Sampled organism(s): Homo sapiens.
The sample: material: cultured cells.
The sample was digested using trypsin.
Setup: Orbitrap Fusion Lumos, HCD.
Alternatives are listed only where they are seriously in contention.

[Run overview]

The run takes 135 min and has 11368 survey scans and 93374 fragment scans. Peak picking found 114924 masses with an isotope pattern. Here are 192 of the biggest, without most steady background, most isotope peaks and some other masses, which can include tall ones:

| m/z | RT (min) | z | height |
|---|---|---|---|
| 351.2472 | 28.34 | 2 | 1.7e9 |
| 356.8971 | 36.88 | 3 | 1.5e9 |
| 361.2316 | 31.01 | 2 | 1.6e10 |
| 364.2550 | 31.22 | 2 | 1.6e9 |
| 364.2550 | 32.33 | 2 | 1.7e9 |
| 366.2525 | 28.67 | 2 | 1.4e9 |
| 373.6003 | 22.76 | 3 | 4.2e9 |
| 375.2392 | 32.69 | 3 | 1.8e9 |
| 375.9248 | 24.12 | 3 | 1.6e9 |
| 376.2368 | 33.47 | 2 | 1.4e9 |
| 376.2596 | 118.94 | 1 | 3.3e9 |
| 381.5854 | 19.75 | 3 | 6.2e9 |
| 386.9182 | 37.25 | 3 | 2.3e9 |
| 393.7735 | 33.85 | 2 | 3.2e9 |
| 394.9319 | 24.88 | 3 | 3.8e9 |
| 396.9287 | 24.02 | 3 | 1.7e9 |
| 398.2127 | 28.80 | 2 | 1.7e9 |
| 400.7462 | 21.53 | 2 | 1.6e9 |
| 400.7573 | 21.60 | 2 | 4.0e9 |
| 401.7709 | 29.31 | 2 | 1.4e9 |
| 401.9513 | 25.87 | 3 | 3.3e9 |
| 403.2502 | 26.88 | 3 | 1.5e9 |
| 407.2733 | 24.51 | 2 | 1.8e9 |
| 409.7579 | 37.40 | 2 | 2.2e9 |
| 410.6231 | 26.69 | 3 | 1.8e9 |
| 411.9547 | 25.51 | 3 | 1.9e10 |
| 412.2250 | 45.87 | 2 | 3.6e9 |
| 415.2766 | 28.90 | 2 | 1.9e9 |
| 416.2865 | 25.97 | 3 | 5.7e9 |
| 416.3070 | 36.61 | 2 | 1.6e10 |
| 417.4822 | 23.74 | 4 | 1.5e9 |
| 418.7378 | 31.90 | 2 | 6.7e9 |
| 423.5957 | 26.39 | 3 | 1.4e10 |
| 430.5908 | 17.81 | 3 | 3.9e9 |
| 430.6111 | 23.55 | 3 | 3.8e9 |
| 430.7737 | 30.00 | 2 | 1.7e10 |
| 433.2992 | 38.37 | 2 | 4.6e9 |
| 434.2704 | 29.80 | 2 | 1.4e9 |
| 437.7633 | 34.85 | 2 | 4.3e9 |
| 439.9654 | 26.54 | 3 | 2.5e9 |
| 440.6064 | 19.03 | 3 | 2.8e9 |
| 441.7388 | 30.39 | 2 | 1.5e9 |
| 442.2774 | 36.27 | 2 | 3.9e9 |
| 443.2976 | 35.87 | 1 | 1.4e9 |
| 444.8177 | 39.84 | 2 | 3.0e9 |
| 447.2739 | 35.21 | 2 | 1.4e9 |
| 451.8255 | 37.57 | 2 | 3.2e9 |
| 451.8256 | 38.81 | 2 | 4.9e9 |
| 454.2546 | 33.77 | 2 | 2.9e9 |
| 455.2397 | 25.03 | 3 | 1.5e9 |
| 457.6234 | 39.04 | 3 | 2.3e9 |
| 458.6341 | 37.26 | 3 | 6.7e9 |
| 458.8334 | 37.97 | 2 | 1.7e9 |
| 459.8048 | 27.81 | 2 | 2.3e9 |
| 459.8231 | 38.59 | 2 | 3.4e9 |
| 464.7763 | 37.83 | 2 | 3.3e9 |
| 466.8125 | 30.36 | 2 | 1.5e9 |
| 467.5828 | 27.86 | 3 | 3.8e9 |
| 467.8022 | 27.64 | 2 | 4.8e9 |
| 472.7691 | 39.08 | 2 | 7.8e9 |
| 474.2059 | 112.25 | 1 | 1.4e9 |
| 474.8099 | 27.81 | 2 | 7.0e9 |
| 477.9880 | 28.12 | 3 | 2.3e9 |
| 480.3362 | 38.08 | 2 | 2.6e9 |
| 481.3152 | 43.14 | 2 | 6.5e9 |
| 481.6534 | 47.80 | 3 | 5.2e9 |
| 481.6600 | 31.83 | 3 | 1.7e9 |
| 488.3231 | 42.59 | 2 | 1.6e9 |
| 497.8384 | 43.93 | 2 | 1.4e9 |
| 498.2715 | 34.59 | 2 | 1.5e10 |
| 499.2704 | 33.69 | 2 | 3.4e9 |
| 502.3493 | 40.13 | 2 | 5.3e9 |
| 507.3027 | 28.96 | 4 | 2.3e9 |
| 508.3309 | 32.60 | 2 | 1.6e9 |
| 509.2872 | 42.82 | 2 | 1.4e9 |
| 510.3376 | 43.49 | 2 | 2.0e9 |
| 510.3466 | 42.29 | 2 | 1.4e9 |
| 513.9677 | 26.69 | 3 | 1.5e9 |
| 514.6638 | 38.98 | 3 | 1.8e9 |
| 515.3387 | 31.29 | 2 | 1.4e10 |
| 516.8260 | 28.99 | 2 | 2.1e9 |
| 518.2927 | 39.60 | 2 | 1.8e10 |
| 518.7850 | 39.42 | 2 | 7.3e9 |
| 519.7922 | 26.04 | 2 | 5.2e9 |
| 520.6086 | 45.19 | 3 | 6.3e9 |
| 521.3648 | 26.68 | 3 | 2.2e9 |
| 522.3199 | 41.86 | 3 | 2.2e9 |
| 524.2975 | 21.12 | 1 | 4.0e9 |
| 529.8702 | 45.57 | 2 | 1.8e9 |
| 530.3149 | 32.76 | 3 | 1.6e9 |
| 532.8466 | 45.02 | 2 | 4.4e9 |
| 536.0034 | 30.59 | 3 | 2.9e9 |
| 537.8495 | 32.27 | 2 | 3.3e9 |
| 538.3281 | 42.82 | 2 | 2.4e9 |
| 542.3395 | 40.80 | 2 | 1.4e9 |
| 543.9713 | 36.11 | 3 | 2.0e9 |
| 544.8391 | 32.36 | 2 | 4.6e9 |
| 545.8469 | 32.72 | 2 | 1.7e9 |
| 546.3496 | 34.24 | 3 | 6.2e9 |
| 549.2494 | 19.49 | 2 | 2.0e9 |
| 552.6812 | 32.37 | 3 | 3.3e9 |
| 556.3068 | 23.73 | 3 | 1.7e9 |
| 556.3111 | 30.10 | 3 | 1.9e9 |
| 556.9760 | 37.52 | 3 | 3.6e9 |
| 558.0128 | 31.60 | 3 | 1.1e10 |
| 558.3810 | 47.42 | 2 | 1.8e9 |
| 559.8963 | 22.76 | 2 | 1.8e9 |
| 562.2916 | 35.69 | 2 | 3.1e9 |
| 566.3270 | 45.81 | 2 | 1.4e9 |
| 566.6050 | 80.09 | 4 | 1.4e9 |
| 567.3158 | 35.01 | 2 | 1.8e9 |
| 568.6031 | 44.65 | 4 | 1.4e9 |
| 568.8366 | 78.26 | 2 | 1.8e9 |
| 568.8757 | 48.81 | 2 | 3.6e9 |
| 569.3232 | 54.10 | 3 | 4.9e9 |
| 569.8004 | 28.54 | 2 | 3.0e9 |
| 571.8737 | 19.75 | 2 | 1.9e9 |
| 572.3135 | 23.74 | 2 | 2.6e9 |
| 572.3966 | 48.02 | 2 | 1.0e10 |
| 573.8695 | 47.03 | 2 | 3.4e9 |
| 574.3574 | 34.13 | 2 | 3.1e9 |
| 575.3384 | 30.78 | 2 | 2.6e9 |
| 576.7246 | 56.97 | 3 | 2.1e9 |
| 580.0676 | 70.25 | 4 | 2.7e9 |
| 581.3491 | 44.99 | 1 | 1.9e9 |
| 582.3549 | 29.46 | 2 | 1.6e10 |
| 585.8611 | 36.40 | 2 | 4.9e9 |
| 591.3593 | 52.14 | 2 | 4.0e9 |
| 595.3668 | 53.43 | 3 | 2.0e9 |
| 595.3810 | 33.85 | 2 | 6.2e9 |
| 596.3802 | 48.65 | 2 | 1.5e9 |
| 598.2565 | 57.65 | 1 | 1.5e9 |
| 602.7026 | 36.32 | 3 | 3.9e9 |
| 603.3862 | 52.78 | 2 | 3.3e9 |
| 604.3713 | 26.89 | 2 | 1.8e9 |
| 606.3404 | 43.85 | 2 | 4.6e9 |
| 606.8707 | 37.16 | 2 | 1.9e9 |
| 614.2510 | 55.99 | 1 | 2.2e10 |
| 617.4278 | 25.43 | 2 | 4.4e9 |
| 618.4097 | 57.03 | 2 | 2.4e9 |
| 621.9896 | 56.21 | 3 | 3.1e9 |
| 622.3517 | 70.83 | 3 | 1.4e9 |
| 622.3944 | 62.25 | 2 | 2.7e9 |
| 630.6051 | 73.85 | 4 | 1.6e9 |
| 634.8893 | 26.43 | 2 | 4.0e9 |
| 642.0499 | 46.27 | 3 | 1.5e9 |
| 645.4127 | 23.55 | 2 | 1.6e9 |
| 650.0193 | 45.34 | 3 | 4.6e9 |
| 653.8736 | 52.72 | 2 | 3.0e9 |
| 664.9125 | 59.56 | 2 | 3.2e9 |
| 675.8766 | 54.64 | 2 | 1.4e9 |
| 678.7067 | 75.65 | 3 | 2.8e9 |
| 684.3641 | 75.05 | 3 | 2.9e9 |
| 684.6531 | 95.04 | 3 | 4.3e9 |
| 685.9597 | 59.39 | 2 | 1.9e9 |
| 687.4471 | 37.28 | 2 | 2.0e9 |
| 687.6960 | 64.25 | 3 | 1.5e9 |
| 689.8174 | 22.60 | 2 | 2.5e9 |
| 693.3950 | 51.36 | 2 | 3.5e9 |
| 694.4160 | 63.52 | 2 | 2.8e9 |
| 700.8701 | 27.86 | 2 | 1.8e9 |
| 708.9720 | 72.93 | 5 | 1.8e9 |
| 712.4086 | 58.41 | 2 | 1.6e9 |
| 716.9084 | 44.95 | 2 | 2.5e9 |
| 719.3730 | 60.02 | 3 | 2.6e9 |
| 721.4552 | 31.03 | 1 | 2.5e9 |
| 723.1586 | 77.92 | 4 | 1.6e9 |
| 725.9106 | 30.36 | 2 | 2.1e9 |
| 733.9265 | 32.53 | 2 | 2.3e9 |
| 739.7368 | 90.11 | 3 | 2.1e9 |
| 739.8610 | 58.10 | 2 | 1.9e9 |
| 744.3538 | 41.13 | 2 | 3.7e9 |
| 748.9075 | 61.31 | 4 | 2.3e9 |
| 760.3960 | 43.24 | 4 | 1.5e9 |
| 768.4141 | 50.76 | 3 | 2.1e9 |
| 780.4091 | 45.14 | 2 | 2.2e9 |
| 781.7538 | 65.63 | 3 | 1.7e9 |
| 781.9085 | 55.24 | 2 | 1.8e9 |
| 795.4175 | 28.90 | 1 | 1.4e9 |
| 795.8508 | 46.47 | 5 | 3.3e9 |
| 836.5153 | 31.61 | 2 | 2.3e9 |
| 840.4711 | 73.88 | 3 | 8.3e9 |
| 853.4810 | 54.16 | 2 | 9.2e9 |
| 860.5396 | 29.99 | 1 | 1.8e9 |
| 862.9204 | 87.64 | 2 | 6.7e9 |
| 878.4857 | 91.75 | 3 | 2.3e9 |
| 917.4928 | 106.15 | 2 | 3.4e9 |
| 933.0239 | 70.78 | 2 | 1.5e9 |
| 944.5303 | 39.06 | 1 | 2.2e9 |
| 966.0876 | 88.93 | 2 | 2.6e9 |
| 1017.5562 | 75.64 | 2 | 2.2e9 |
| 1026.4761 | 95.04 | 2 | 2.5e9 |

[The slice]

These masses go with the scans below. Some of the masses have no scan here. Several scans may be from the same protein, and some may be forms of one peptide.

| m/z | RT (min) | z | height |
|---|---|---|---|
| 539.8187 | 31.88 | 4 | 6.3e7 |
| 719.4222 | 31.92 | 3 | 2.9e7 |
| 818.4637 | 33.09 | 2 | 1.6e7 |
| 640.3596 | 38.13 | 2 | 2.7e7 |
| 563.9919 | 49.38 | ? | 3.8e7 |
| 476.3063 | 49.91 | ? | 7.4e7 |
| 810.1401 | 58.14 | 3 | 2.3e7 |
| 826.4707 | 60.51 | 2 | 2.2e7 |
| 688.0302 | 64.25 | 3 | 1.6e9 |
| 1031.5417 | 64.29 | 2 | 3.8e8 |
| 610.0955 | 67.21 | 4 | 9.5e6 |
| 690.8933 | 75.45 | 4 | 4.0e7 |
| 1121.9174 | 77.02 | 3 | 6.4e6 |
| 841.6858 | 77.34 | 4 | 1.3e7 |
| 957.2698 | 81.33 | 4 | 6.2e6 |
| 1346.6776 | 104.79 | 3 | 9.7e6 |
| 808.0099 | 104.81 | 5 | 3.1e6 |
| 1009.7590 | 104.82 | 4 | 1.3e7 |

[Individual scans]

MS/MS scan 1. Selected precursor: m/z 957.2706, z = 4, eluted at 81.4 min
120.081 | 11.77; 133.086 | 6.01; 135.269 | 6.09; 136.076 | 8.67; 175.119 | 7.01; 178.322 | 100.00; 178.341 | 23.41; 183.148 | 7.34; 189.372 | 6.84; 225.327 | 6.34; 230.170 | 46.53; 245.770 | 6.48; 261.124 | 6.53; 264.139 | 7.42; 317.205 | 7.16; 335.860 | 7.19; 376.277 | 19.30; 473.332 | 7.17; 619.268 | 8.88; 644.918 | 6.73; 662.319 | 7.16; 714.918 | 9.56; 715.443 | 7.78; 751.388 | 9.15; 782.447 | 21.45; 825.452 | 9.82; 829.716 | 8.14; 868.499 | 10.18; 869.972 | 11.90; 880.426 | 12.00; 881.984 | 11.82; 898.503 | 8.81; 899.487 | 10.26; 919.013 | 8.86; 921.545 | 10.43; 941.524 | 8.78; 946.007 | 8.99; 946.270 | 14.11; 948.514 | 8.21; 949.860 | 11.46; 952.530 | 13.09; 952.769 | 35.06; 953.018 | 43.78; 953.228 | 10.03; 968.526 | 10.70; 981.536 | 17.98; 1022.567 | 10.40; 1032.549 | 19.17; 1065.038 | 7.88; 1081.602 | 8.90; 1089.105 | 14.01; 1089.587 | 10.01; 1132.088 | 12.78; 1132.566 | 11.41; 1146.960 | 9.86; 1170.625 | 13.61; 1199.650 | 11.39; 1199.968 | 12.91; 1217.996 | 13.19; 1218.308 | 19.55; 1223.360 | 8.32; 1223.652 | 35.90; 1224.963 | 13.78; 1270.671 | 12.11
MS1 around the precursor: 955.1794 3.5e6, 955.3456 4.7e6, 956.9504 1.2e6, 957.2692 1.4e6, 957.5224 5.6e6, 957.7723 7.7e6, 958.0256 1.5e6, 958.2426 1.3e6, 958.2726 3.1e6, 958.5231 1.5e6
Annotated peaks: 376.277 y1, 825.452 y12^2, 881.984 y13^2, 946.007 y14^2, 981.536 y15^2, 1132.088 y18^2, 949.860 y21^3, 1146.960 y26^3, 1170.625 y27^3, 317.205 b1, 751.388 b5, 880.426 b6, 782.447 b10^2, 868.499 b12^2, 968.526 b14^2, 1032.549 b15^2, 1089.105 b16^2, 1270.671 b19^2, 1022.567 b24^3, 952.769 precursor-H2O^4, 953.018 precursor-NH3^4, 120.081 immonium F, 136.076 immonium Y, 230.170 tag ion
Possible sequences:
1. (+229.16)-SAFSEEVNIK(+229.16)TAEAQLAYELQGAREQQK(+229.16) (99%)
Protein: Flotillin-2 (FLOT2, Q14254)

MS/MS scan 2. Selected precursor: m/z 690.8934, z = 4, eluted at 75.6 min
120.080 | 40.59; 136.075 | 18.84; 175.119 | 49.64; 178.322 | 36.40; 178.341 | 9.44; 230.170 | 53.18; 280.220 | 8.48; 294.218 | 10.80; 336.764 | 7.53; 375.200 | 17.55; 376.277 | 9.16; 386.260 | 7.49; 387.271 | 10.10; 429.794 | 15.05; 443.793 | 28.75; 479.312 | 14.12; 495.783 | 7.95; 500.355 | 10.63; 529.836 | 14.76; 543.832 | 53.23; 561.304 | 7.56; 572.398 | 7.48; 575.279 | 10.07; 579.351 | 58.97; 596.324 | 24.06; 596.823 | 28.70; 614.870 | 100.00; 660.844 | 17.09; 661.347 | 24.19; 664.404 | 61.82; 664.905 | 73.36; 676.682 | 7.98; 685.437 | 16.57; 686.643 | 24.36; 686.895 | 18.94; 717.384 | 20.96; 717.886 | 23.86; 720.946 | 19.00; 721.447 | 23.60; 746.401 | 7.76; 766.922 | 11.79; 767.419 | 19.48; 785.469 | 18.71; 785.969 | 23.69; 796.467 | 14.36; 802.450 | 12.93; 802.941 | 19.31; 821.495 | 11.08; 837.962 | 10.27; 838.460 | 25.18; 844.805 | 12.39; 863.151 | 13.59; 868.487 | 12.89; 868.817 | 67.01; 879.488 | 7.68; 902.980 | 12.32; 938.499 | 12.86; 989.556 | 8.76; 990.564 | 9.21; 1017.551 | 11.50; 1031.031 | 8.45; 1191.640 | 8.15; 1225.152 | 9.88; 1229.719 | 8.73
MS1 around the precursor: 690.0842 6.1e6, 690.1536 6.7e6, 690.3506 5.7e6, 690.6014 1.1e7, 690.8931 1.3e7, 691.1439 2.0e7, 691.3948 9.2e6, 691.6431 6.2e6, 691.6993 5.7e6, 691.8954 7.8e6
Annotated peaks: 175.119 y1, 375.200 y3, 575.279 y5, 989.556 y7, 1191.640 y9, 596.324 y9^2, 660.844 y10^2, 717.384 y11^2, 766.922 y12^2, 837.962 y14^2, 1031.031 y18^2, 294.218 b1^2, 443.793 b4^2, 479.312 b5^2, 543.832 b6^2, 579.351 b7^2, 614.870 b8^2, 664.404 b9^2, 720.946 b10^2, 785.469 b11^2, 686.643 precursor-NH3^4, 230.170 tag ion, 596.823 y9^2 M+1, 661.347 y10^2 M+1, 664.905 b9^2 M+1, 686.895 precursor-NH3^4 M+1, 717.886 y11^2 M+1, 721.447 b10^2 M+1, 767.419 y12^2 M+1, 785.969 b11^2 M+1, 990.564 y7 M+1
Possible sequences:
1. (+229.16)-K(+229.16)IGEAEAAVIEAMGK(+229.16)AEAER (99%)
Protein: Flotillin-2 (FLOT2, Q14254)

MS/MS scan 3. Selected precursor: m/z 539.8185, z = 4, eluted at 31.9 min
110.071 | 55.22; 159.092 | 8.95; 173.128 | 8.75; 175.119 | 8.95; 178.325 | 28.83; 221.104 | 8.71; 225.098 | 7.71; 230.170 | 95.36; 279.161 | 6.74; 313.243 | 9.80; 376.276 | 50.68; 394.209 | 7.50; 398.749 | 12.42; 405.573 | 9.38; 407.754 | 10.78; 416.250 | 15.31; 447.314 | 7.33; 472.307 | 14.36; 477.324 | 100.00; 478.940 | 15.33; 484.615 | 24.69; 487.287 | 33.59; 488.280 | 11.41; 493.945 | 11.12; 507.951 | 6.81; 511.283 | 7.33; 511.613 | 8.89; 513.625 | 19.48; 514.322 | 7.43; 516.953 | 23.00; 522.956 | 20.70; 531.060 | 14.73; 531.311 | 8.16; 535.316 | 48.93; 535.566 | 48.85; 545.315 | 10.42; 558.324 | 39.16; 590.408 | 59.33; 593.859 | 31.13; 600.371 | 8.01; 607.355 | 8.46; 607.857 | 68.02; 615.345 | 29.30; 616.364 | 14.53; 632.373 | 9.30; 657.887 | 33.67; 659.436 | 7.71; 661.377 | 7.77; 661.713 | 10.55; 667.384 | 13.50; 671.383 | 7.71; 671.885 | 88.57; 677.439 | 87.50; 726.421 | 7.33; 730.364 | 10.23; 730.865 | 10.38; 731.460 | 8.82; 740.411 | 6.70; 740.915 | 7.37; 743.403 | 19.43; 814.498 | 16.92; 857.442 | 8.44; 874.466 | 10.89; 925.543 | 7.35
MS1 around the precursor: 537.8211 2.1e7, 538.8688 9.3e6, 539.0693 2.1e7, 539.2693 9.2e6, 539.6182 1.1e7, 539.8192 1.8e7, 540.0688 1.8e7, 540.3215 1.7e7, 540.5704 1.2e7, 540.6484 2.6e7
Annotated peaks: 376.276 y1, 477.324 y2, 590.408 y3, 677.439 y4, 814.498 y5, 407.754 y5^2, 416.250 b1, 487.287 b2, 558.324 b3, 615.345 b4, 743.403 b5, 857.442 b6, 607.857 b7^2, 671.885 b8^2, 740.411 b9^2, 493.945 b9^3, 522.956 b10^3, 398.749 y5-H2O^2, 535.316 precursor-H2O^4, 535.566 precursor-NH3^4, 225.098 internal-HS, 472.307 internal-NK(+229.16), 110.071 immonium H, 159.092 immonium W, 230.170 tag ion, 740.915 b9^2 M+1
Possible sequences:
1. (+229.16)-WAAGQNK(+229.16)QHSITK(+229.16) (99%)
Protein: Endothelial differentiation-related factor 1 (EDF1, O60869)

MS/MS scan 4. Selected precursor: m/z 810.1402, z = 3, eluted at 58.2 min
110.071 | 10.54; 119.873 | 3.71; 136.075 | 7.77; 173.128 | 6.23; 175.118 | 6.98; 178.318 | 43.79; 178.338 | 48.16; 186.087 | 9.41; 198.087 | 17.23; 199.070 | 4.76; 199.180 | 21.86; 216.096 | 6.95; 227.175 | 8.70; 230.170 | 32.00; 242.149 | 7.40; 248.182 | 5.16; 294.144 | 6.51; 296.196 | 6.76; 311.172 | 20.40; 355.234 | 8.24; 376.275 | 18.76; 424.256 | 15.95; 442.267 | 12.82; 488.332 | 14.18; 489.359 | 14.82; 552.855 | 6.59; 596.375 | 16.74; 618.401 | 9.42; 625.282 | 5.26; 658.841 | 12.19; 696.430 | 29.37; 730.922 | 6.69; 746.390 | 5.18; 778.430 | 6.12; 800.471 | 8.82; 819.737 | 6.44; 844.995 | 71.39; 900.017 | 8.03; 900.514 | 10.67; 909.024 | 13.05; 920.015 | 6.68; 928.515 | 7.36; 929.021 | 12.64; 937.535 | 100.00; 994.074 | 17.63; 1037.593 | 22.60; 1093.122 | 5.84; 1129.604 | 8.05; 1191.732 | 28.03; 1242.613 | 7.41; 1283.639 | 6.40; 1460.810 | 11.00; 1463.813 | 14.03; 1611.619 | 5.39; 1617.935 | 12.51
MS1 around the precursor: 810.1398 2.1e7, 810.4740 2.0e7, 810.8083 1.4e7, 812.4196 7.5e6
Annotated peaks: 376.275 y1, 489.359 y2, 618.401 y3, 488.332 y4^2, 552.855 y5^2, 1191.732 y6, 596.375 y6^2, 696.430 y8^2, 1617.935 y10, 844.995 y11^2, 909.024 y12^2, 937.535 y13^2, 994.074 y14^2, 1037.593 y15^2, 227.175 b2, 355.234 b3, 442.267 b4, 800.471 y10-H2O^2, 900.017 y12-H2O^2, 900.514 y12-NH3^2, 929.021 y13-NH3^2, 1093.122 y16-NH3^2, 424.256 b4-H2O, 199.180 a2, 186.087 internal-GQ, 198.087 internal-QS-H2O, 216.096 internal-QS, 242.149 internal-LQ, 230.170 tag ion
Possible sequences:
1. LLQSIGQAPESISEK(+229.16)ELK(+229.16) (99%)
Protein: NEDD8-activating enzyme E1 regulatory subunit (NAE1, Q13564)

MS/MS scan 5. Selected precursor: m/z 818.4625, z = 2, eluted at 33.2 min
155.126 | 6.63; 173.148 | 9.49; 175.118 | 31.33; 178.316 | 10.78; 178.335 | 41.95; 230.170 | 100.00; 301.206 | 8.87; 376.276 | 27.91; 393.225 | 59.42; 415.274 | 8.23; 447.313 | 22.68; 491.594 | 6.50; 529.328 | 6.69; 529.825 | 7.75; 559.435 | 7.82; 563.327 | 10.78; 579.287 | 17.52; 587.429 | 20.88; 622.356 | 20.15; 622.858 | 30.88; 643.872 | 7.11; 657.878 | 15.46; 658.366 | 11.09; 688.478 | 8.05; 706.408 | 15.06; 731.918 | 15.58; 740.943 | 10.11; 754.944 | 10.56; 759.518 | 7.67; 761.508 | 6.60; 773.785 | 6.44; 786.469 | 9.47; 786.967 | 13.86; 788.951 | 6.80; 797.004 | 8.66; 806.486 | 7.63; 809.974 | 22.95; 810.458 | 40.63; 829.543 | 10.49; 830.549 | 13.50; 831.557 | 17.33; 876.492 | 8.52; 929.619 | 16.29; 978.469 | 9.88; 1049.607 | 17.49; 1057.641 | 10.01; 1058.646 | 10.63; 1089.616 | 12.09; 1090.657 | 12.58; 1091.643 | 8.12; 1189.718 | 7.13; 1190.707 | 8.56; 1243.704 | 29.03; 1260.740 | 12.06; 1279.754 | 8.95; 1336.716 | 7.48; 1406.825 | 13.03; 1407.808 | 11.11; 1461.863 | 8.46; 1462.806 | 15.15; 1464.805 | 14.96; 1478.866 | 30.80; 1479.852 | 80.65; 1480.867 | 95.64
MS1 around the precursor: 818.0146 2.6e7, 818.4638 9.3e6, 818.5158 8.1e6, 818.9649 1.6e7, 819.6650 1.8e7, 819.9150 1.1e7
Annotated peaks: 175.118 y1, 393.225 y3, 579.287 y5, 978.469 y9, 301.206 b1, 829.543 b4, 1057.641 b6, 529.328 b6^2, 1243.704 b8, 622.356 b8^2, 657.878 b9^2, 230.170 tag ion, 529.825 b6^2 M+1, 622.858 b8^2 M+1, 1058.646 b6 M+1
Possible sequences:
1. (+229.16)-AK(+229.16)GNVEADAFR (99%)
Protein: F-box only protein 22 (FBXO22, Q8NEZ5)
Probable co-eluting peptide: (+229.16)-K(+229.16)TAAVC(+57.02)VAK(+229.16) (2+), giving 376.276 y1, 447.313 y2, 688.478 b2, 706.408 y4, 759.518 b3, 830.549 b4, 929.619 b5

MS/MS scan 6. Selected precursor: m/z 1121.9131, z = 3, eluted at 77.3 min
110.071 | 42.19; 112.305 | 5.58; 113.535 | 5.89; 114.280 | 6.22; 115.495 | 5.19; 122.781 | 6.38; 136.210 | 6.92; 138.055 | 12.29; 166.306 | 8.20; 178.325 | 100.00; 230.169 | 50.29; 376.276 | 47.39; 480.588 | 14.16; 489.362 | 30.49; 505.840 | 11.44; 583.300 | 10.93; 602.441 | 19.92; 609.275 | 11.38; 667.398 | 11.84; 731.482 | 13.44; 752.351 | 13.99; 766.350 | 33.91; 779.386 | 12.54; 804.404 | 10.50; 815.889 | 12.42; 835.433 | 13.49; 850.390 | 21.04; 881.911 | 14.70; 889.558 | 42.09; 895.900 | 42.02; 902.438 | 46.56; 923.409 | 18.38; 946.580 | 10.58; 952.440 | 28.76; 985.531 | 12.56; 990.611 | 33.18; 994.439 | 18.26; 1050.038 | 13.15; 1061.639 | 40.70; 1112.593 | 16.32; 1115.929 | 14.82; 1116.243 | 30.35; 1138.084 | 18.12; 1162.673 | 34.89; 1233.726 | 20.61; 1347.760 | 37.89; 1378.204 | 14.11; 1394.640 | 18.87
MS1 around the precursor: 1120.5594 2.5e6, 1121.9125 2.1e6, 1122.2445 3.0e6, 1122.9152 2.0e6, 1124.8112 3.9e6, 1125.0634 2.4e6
Annotated peaks: 376.276 y1, 489.362 y2, 602.441 y3, 731.482 y4, 889.558 y6, 990.611 y7, 1061.639 y8, 1162.673 y9, 1233.726 y10, 1347.760 y11, 1378.204 y24^2, 609.275 b5, 923.409 b8, 994.439 b9, 1394.640 b13, 766.350 b14^2, 815.889 b15^2, 895.900 b16^2, 952.440 b17^2, 1115.929 precursor-H2O^3, 1116.243 precursor-NH3^3, 110.071 immonium H, 230.169 tag ion
Possible sequences:
1. LWGDHGQEALESAHVC(+57.02)LINATATGTEILK(+229.16) (99%)
Protein: NEDD8-activating enzyme E1 regulatory subunit (NAE1, Q13564)

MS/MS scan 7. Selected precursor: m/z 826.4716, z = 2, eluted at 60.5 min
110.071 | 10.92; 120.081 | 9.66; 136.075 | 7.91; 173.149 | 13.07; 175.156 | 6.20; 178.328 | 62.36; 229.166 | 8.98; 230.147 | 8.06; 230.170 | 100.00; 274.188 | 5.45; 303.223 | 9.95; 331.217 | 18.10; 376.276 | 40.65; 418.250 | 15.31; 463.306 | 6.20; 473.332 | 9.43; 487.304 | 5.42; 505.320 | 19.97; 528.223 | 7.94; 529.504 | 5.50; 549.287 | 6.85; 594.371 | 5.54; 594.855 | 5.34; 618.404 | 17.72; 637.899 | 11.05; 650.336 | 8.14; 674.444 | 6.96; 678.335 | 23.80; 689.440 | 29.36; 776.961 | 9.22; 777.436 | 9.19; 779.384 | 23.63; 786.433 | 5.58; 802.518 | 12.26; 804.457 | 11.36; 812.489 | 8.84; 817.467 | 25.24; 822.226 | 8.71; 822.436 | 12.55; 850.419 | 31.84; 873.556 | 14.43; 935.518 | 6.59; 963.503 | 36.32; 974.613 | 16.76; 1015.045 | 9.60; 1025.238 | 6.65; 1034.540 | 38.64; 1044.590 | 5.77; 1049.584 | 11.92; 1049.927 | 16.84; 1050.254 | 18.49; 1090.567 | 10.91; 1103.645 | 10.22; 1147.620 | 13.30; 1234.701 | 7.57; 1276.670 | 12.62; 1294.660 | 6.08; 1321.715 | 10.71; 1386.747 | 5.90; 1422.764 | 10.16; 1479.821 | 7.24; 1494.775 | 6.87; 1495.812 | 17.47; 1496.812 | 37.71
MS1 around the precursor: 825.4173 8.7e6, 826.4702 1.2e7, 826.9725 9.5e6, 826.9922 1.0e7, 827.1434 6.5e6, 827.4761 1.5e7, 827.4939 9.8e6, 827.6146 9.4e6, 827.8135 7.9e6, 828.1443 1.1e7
Annotated peaks: 376.276 y1, 505.320 y2, 618.404 y3, 689.440 y4, 802.518 y5, 873.556 y6, 974.613 y7, 1103.645 y8, 1234.701 y9, 1321.715 y10, 331.217 b1, 418.250 b2, 549.287 b3, 678.335 b4, 779.384 b5, 850.419 b6, 963.503 b7, 1034.540 b8, 1147.620 b9, 1276.670 b10, 487.304 y2-H2O, 303.223 a1, 650.336 a4, 817.467 precursor-H2O^2, 230.170 tag ion
Possible sequences:
1. (+229.16)-TSMETALALEK(+229.16) (99%)
Protein: F-box only protein 22 (FBXO22, Q8NEZ5)

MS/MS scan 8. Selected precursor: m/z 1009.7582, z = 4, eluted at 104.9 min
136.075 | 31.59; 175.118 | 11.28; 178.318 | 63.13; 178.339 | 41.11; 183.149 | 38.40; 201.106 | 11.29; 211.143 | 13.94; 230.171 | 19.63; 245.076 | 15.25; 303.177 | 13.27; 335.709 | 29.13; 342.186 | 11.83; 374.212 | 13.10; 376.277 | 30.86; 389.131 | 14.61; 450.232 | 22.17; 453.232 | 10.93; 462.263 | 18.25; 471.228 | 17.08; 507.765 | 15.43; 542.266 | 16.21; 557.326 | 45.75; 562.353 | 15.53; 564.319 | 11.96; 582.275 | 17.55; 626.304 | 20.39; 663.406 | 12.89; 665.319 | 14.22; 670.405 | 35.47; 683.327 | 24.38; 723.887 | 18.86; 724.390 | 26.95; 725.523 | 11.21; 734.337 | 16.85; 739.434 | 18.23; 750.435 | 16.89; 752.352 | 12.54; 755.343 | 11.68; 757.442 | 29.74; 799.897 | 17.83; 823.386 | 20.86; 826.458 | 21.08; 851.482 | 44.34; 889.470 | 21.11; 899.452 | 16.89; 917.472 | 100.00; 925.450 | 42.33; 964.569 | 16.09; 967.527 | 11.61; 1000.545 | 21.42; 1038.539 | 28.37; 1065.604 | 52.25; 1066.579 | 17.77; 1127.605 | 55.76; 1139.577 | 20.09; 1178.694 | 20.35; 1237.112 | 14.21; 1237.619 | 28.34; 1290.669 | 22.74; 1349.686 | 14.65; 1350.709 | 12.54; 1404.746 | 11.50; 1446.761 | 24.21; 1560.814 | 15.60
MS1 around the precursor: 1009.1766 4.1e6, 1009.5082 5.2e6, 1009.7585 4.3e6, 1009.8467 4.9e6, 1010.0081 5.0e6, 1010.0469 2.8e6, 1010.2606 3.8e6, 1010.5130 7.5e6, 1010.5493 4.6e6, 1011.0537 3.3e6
Annotated peaks: 175.118 y1, 303.177 y2, 626.304 y5, 755.343 y6, 925.450 y8, 1038.539 y9, 1139.577 y10, 1446.761 y13, 723.887 y13^2, 1560.814 y15, 1237.112 y23^2, 557.326 b3, 670.405 b4, 757.442 b5, 917.472 b6, 1127.605 b8, 1290.669 b9, 739.434 b5-H2O, 899.452 b6-H2O, 889.470 a6, 342.186 internal-PML, 389.131 internal-C(+57.02)PM, 471.228 internal-PMLE, 542.266 internal-PMLEA, 136.075 immonium Y, 230.171 tag ion, 724.390 y13^2 M+1, 1237.619 y23^2 M+1
Possible sequences:
1. (+229.16)-AQQISC(+57.02)PLYLC(+57.02)PMLEALEEGGPPLTLGLEGEHQR (90%)
Protein: Folylpolyglutamate synthase, mitochondrial (FPGS, Q05932)

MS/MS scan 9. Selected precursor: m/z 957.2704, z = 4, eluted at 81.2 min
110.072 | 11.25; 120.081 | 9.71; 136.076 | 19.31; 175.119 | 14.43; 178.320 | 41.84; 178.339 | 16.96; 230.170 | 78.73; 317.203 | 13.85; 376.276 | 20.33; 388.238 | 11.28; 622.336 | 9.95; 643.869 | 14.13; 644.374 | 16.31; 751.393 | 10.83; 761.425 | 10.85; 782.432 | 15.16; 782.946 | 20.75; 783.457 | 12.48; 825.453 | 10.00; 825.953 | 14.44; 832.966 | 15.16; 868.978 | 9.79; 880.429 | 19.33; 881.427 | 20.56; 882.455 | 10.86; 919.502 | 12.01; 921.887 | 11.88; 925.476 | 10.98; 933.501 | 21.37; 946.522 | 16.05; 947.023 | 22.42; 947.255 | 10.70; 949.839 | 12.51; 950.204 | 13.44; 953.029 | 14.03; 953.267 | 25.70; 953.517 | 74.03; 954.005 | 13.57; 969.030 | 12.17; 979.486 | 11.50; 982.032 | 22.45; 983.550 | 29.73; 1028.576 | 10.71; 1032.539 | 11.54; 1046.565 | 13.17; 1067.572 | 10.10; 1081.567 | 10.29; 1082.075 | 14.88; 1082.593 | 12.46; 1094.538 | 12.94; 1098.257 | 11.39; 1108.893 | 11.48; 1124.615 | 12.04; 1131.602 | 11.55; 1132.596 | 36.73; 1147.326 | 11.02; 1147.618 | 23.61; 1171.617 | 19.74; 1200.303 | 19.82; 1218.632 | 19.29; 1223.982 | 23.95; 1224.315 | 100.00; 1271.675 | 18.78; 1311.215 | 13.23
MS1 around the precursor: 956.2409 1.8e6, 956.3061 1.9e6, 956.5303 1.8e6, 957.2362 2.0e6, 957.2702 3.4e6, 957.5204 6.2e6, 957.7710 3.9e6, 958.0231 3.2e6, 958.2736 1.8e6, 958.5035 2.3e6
The same precursor as scan 1 and at about the same time. Recurring here: that scan's b1, b5, b6, b10^2, b15^2, y1 and y12^2.
Annotated peaks: 376.276 y1, 761.425 y4, 643.869 y9^2, 825.453 y12^2, 1081.567 y17^2, 317.203 b1, 388.238 b2, 622.336 b4, 751.393 b5, 880.429 b6, 979.486 b7, 782.432 b10^2, 832.966 b11^2, 1032.539 b15^2, 1124.615 b17^2, 1028.576 y7-NH3, 953.029 precursor-NH3^4, 120.081 immonium F, 136.076 immonium Y, 230.170 tag ion, 644.374 y9^2 M+1, 825.953 y12^2 M+1, 881.427 b6 M+1, 1082.075 y17^2 M+1
Possible sequences:
1. (+229.16)-SAFSEEVNIK(+229.16)TAEAQLAYELQGAREQQK(+229.16) (99%)
Protein: Flotillin-2 (FLOT2, Q14254)

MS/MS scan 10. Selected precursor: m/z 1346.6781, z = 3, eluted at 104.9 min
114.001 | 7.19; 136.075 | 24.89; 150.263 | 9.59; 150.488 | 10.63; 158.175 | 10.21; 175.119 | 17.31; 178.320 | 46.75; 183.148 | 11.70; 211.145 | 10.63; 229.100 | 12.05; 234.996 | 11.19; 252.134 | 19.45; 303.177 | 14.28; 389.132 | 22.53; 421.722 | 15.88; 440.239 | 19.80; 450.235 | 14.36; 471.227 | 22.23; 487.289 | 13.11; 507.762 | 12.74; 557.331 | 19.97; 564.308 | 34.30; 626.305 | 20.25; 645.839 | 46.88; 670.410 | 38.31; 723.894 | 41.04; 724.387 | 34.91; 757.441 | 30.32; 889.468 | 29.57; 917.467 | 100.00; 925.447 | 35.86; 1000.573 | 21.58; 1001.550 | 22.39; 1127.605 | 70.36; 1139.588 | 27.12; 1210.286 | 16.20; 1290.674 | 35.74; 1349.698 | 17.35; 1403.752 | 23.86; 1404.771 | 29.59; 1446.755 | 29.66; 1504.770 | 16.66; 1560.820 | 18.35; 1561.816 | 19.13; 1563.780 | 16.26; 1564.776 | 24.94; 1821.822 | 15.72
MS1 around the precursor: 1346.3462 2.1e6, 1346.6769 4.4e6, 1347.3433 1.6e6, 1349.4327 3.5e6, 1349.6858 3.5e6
Annotated peaks: 175.119 y1, 303.177 y2, 440.239 y3, 626.305 y5, 925.447 y8, 1139.588 y10, 1349.698 y12, 1446.755 y13, 723.894 y13^2, 1560.820 y15, 557.331 b3, 670.410 b4, 757.441 b5, 917.467 b6, 1127.605 b8, 1290.674 b9, 1403.752 b10, 1563.780 b11, 183.148 internal-PL-CO, 211.145 internal-PL, 229.100 internal-PM, 252.134 internal-GPP, 389.132 internal-C(+57.02)PM, 471.227 internal-PMLE, 487.289 internal-PLYL, 136.075 immonium Y, 1561.816 y15 M+1, 1564.776 b11 M+1
Possible sequences:
1. (+229.16)-AQQISC(+57.02)PLYLC(+57.02)PMLEALEEGGPPLTLGLEGEHQR with an M+2 precursor (99%)
Protein: Folylpolyglutamate synthase, mitochondrial (FPGS, Q05932)

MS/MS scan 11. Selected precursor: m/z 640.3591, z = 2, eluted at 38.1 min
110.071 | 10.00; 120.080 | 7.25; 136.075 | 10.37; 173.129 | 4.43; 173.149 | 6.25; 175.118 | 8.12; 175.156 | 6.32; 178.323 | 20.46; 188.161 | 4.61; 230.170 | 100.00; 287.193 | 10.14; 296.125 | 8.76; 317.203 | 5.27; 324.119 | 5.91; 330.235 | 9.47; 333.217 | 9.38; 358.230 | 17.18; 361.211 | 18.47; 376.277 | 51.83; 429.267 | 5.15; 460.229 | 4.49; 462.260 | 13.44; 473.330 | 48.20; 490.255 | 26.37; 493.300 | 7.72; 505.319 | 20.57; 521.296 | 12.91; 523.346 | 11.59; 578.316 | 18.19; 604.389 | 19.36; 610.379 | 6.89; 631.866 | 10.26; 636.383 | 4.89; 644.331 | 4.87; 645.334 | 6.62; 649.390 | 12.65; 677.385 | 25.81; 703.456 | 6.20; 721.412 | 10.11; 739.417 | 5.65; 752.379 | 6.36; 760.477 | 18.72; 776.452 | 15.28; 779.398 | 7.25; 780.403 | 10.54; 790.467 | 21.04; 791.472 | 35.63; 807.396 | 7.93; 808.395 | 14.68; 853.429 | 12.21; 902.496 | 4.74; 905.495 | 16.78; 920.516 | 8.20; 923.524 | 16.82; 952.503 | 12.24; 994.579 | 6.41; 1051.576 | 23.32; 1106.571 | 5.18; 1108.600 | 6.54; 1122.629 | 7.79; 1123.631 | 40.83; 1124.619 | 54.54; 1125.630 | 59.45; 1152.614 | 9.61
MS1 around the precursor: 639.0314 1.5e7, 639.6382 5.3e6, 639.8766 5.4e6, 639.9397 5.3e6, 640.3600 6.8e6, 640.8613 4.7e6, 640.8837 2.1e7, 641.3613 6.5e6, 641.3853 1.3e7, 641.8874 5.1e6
Annotated peaks: 376.277 y1, 473.330 y2, 790.467 y5, 361.211 b1, 490.255 b2, 644.331 b4, 807.396 b5, 333.217 a1, 462.260 a2, 779.398 a5, 136.075 immonium Y, 230.170 tag ion
Possible sequences:
1. (+229.16)-MEPGYPK(+229.16) (95%)
Protein: Matrix metalloproteinase-15 (MMP15, P51511) (or a close relative)
Probable co-eluting peptide: (+229.16)-GAYGVVEK(+229.16) (2+), giving 358.230 b2, 505.319 y2, 521.296 b3, 578.316 b4, 604.389 y3, 677.385 b5, 703.456 y4, 760.477 y5, 776.452 b6, 905.495 b7, 994.579 y7

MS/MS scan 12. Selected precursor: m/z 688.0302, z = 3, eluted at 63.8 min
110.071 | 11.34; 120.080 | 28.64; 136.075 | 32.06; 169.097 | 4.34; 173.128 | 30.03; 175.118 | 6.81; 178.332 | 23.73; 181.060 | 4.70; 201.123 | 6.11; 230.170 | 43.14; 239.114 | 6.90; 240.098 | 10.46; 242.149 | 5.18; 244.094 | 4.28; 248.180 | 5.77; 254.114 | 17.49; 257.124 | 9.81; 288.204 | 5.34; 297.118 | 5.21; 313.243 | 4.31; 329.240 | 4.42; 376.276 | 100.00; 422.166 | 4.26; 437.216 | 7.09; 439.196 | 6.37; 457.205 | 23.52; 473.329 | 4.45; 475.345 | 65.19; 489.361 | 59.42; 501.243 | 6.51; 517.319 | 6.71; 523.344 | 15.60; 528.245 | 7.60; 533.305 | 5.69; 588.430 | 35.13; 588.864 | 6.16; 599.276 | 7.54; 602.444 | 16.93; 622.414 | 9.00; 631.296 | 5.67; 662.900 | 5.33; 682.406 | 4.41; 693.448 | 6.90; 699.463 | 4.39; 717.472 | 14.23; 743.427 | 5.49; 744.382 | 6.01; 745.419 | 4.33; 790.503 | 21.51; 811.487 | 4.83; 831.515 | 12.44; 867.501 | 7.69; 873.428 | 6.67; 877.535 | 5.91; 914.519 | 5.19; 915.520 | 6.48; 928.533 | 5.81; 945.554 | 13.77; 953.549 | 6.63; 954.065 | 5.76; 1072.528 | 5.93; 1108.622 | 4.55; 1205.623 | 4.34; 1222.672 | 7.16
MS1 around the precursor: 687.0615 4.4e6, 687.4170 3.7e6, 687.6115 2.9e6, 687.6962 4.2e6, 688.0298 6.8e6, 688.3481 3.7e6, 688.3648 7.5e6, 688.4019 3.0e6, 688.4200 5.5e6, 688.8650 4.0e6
Annotated peaks: 376.276 y1, 475.345 y2, 588.430 y3, 717.472 y4, 831.515 y5, 945.554 y6, 1108.622 y7, 1222.672 y8, 457.205 b4, 528.245 b5, 599.276 b6, 699.463 y4-H2O, 928.533 y6-NH3, 254.114 b2-H2O, 439.196 b4-H2O, 242.149 internal-LQ, 244.094 internal-NE, 257.124 internal-QQ, 136.075 immonium Y, 230.170 tag ion
Possible sequences:
1. (+42.01)-TQQGAALQNYNNELVK(+229.16) (99%)
Protein: Microtubule nucleation factor SSNA1 (SSNA1, O43805)

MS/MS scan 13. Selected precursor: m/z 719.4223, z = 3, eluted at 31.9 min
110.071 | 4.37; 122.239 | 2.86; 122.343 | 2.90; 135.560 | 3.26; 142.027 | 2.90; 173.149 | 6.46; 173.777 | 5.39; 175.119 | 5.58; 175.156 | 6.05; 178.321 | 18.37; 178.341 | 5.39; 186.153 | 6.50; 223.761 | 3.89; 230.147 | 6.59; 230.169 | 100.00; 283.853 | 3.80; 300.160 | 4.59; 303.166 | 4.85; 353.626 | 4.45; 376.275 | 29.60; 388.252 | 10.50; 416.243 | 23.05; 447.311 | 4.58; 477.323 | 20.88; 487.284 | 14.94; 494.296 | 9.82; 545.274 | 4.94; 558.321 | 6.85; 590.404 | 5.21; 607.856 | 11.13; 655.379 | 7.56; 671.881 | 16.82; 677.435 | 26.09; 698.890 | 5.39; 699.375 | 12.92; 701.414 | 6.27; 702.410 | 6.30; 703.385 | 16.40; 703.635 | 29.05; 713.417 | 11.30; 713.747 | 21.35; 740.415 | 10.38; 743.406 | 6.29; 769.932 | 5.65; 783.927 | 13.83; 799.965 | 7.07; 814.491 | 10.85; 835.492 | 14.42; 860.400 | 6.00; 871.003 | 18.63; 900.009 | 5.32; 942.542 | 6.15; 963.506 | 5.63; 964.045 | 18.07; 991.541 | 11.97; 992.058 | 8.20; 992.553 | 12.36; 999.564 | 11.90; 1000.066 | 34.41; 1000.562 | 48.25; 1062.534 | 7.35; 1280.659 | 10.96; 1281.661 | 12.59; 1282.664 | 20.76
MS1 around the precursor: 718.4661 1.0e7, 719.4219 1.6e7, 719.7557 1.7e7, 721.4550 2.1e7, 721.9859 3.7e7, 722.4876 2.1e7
The same neutral mass as scan 3, at another charge and at about the same time. Recurring here: scan 3's b7^2, b8^2, b9^2, y1, y2, y3, y4 and y5.
Annotated peaks: 376.275 y1, 477.323 y2, 590.404 y3, 677.435 y4, 814.491 y5, 942.542 y6, 799.965 y10^2, 835.492 y11^2, 871.003 y12^2, 416.243 b1, 487.284 b2, 558.321 b3, 743.406 b5, 607.856 b7^2, 671.881 b8^2, 740.415 b9^2, 783.927 b10^2, 388.252 a1, 713.417 precursor-H2O^3, 713.747 precursor-NH3^3, 110.071 immonium H, 230.169 tag ion
Possible sequences:
1. (+229.16)-WAAGQNK(+229.16)QHSITK(+229.16) (99%)
Protein: Endothelial differentiation-related factor 1 (EDF1, O60869)

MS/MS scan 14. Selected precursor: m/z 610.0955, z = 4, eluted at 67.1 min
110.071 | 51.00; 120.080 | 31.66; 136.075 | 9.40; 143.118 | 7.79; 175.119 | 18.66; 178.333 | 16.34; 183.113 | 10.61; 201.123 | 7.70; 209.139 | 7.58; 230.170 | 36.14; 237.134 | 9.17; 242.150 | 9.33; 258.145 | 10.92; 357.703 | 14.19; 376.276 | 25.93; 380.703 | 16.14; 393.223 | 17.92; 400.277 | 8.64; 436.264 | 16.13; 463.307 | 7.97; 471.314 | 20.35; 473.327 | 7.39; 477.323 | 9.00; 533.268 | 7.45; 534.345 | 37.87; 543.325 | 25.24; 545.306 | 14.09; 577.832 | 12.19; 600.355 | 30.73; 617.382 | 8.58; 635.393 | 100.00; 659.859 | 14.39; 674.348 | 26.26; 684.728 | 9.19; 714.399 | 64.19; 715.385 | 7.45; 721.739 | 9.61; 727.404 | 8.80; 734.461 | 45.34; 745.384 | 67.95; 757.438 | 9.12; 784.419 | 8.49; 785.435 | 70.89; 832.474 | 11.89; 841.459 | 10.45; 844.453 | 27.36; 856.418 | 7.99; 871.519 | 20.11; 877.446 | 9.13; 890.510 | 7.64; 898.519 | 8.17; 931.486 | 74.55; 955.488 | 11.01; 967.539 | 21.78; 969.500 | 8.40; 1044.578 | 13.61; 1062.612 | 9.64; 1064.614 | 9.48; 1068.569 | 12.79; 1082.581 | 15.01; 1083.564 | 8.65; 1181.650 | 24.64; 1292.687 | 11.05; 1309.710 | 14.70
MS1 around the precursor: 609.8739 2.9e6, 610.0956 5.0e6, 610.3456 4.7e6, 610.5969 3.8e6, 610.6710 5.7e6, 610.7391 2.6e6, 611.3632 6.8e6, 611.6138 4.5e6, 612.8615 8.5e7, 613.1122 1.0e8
Annotated peaks: 376.276 y1, 477.323 y2, 534.345 y3, 635.393 y4, 734.461 y5, 871.519 y6, 436.264 y6^2, 684.728 y16^3, 258.145 b3, 617.382 y4-H2O, 110.071 immonium H, 230.170 tag ion
Possible sequences:
1. SGLQVEDLDRLNIIHVTGTK(+229.16) (90%)
Protein: Folylpolyglutamate synthase, mitochondrial (FPGS, Q05932)

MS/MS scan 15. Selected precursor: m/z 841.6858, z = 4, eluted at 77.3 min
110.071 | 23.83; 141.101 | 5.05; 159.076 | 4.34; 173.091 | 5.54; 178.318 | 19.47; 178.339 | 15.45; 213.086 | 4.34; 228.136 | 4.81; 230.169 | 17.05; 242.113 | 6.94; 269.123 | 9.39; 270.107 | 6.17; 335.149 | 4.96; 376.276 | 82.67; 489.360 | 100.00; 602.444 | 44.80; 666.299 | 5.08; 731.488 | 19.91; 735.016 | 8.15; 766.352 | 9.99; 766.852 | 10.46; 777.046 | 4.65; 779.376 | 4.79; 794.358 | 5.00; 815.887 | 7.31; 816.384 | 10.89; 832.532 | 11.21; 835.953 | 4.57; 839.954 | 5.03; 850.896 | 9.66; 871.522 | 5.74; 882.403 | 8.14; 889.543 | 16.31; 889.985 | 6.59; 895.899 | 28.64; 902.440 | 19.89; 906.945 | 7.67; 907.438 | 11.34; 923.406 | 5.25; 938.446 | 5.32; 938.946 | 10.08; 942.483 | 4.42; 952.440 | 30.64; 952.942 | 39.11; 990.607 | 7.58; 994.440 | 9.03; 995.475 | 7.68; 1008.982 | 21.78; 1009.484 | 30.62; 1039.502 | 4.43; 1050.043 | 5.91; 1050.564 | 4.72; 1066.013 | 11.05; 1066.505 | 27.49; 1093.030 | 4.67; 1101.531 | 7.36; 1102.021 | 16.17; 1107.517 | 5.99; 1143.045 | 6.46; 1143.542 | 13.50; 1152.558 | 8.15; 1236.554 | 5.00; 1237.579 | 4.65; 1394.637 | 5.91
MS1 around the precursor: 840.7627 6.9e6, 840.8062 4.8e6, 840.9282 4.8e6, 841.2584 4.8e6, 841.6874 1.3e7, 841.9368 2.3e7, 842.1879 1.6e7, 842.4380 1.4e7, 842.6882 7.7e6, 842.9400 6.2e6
Same neutral mass as scan 6, at another charge and at about the same time. Shared peaks include that scan's b16^2, b17^2, y1, y2, y3, y4, y6 and y7.
Annotated peaks: 376.276 y1, 489.360 y2, 602.444 y3, 731.488 y4, 832.532 y5, 889.543 y6, 990.607 y7, 666.299 b6, 794.358 b7, 923.406 b8, 994.440 b9, 1107.517 b10, 1236.554 b11, 1394.637 b13, 766.352 b14^2, 815.887 b15^2, 895.899 b16^2, 952.440 b17^2, 1008.982 b18^2, 1066.013 b19^2, 1101.531 b20^2, 1143.045 b21-H2O^2, 1143.542 b21-NH3^2, 159.076 internal-SA, 173.091 internal-AT, 228.136 internal-IN, 110.071 immonium H, 230.169 tag ion, 766.852 b14^2 M+1, 816.384 b15^2 M+1, 952.942 b17^2 M+1, 1009.484 b18^2 M+1, 1066.505 b19^2 M+1
Possible sequences:
1. LWGDHGQEALESAHVC(+57.02)LINATATGTEILK(+229.16) (99%)
Protein: NEDD8-activating enzyme E1 regulatory subunit (NAE1, Q13564)

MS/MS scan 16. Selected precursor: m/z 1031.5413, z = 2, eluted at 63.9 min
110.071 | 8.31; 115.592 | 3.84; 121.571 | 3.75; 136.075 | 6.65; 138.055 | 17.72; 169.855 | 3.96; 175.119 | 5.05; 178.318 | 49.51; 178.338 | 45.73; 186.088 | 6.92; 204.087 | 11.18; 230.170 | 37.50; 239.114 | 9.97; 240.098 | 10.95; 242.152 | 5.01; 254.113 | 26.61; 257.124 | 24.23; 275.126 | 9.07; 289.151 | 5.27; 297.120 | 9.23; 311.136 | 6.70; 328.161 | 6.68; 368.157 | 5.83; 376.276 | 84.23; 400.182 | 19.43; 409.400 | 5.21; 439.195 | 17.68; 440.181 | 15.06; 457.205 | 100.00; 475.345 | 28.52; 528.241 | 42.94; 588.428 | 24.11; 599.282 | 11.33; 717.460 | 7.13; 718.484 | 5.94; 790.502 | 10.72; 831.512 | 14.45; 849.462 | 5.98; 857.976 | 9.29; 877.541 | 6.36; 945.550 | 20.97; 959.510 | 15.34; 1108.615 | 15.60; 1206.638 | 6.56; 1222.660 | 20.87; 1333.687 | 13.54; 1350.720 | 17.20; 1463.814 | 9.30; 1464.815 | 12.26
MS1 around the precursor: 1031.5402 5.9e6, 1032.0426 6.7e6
Same neutral mass as scan 12, in a different charge state and at about the same time. The peaks in common include that scan's y1, y2, y3, y4, y5, y6, y7 and y8.
Annotated peaks: 376.276 y1, 475.345 y2, 588.428 y3, 717.460 y4, 831.512 y5, 945.550 y6, 1108.615 y7, 1222.660 y8, 1350.720 y9, 1463.814 y10, 400.182 b3, 457.205 b4, 528.241 b5, 599.282 b6, 1333.687 y9-NH3, 254.113 b2-H2O, 439.195 b4-H2O, 440.181 b4-NH3, 186.088 internal-QG, 242.152 internal-LQ, 257.124 internal-QQ, 328.161 internal-QGAA, 136.075 immonium Y, 230.170 tag ion, 1464.815 y10 M+1
Possible sequences:
1. (+42.01)-TQQGAALQNYNNELVK(+229.16) (99%)
Protein: Microtubule nucleation factor SSNA1 (SSNA1, O43805)

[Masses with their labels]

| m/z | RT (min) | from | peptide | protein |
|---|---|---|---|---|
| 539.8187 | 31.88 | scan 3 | (+229.16)-WAAGQNK(+229.16)QHSITK(+229.16) | EDF1 |
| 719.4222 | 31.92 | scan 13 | (+229.16)-WAAGQNK(+229.16)QHSITK(+229.16) | EDF1 |
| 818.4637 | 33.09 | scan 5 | (+229.16)-AK(+229.16)GNVEADAFR | FBXO22 |
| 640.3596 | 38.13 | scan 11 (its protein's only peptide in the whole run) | (+229.16)-MEPGYPK(+229.16) | MMP15 (or a close relative) (rests on one peptide) |
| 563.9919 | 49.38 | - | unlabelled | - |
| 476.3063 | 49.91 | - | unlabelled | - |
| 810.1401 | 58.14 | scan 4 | LLQSIGQAPESISEK(+229.16)ELK(+229.16) | NAE1 |
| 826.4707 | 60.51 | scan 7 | (+229.16)-TSMETALALEK(+229.16) | FBXO22 |
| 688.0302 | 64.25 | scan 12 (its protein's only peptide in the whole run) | (+42.01)-TQQGAALQNYNNELVK(+229.16) | SSNA1 (rests on one peptide) |
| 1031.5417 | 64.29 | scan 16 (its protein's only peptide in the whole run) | (+42.01)-TQQGAALQNYNNELVK(+229.16) | SSNA1 (rests on one peptide) |
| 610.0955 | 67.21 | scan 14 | SGLQVEDLDRLNIIHVTGTK(+229.16) | FPGS |
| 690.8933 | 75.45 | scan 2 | (+229.16)-K(+229.16)IGEAEAAVIEAMGK(+229.16)AEAER | FLOT2 |
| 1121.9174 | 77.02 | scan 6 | LWGDHGQEALESAHVC(+57.02)LINATATGTEILK(+229.16) | NAE1 |
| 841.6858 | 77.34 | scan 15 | LWGDHGQEALESAHVC(+57.02)LINATATGTEILK(+229.16) | NAE1 |
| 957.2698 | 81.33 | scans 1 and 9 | (+229.16)-SAFSEEVNIK(+229.16)TAEAQLAYELQGAREQQK(+229.16) | FLOT2 |
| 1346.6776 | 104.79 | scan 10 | (+229.16)-AQQISC(+57.02)PLYLC(+57.02)PMLEALEEGGPPLTLGLEGEHQR with an M+2 precursor | FPGS |
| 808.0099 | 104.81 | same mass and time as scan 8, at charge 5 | (+229.16)-AQQISC(+57.02)PLYLC(+57.02)PMLEALEEGGPPLTLGLEGEHQR | FPGS |
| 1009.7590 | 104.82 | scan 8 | (+229.16)-AQQISC(+57.02)PLYLC(+57.02)PMLEALEEGGPPLTLGLEGEHQR | FPGS |

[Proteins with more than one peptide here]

- Scans 1, 2 and 9: 2 peptides of Flotillin-2 (FLOT2, Q14254). These scans cover residues 224-251 and 321-340 of its 428 residues.
- Scans 4, 6 and 15: 2 peptides of NEDD8-activating enzyme E1 regulatory subunit (NAE1, Q13564). These scans cover residues 19-47 and 364-381 of its 534 residues.
- Scans 5 and 7: 2 peptides of F-box only protein 22 (FBXO22, Q8NEZ5). These scans cover residues 127-137 and 336-346 of its 403 residues.
- Scans 8, 10 and 14: 2 peptides of Folylpolyglutamate synthase, mitochondrial (FPGS, Q05932). These scans cover residues 86-105 and 270-303 of its 587 residues.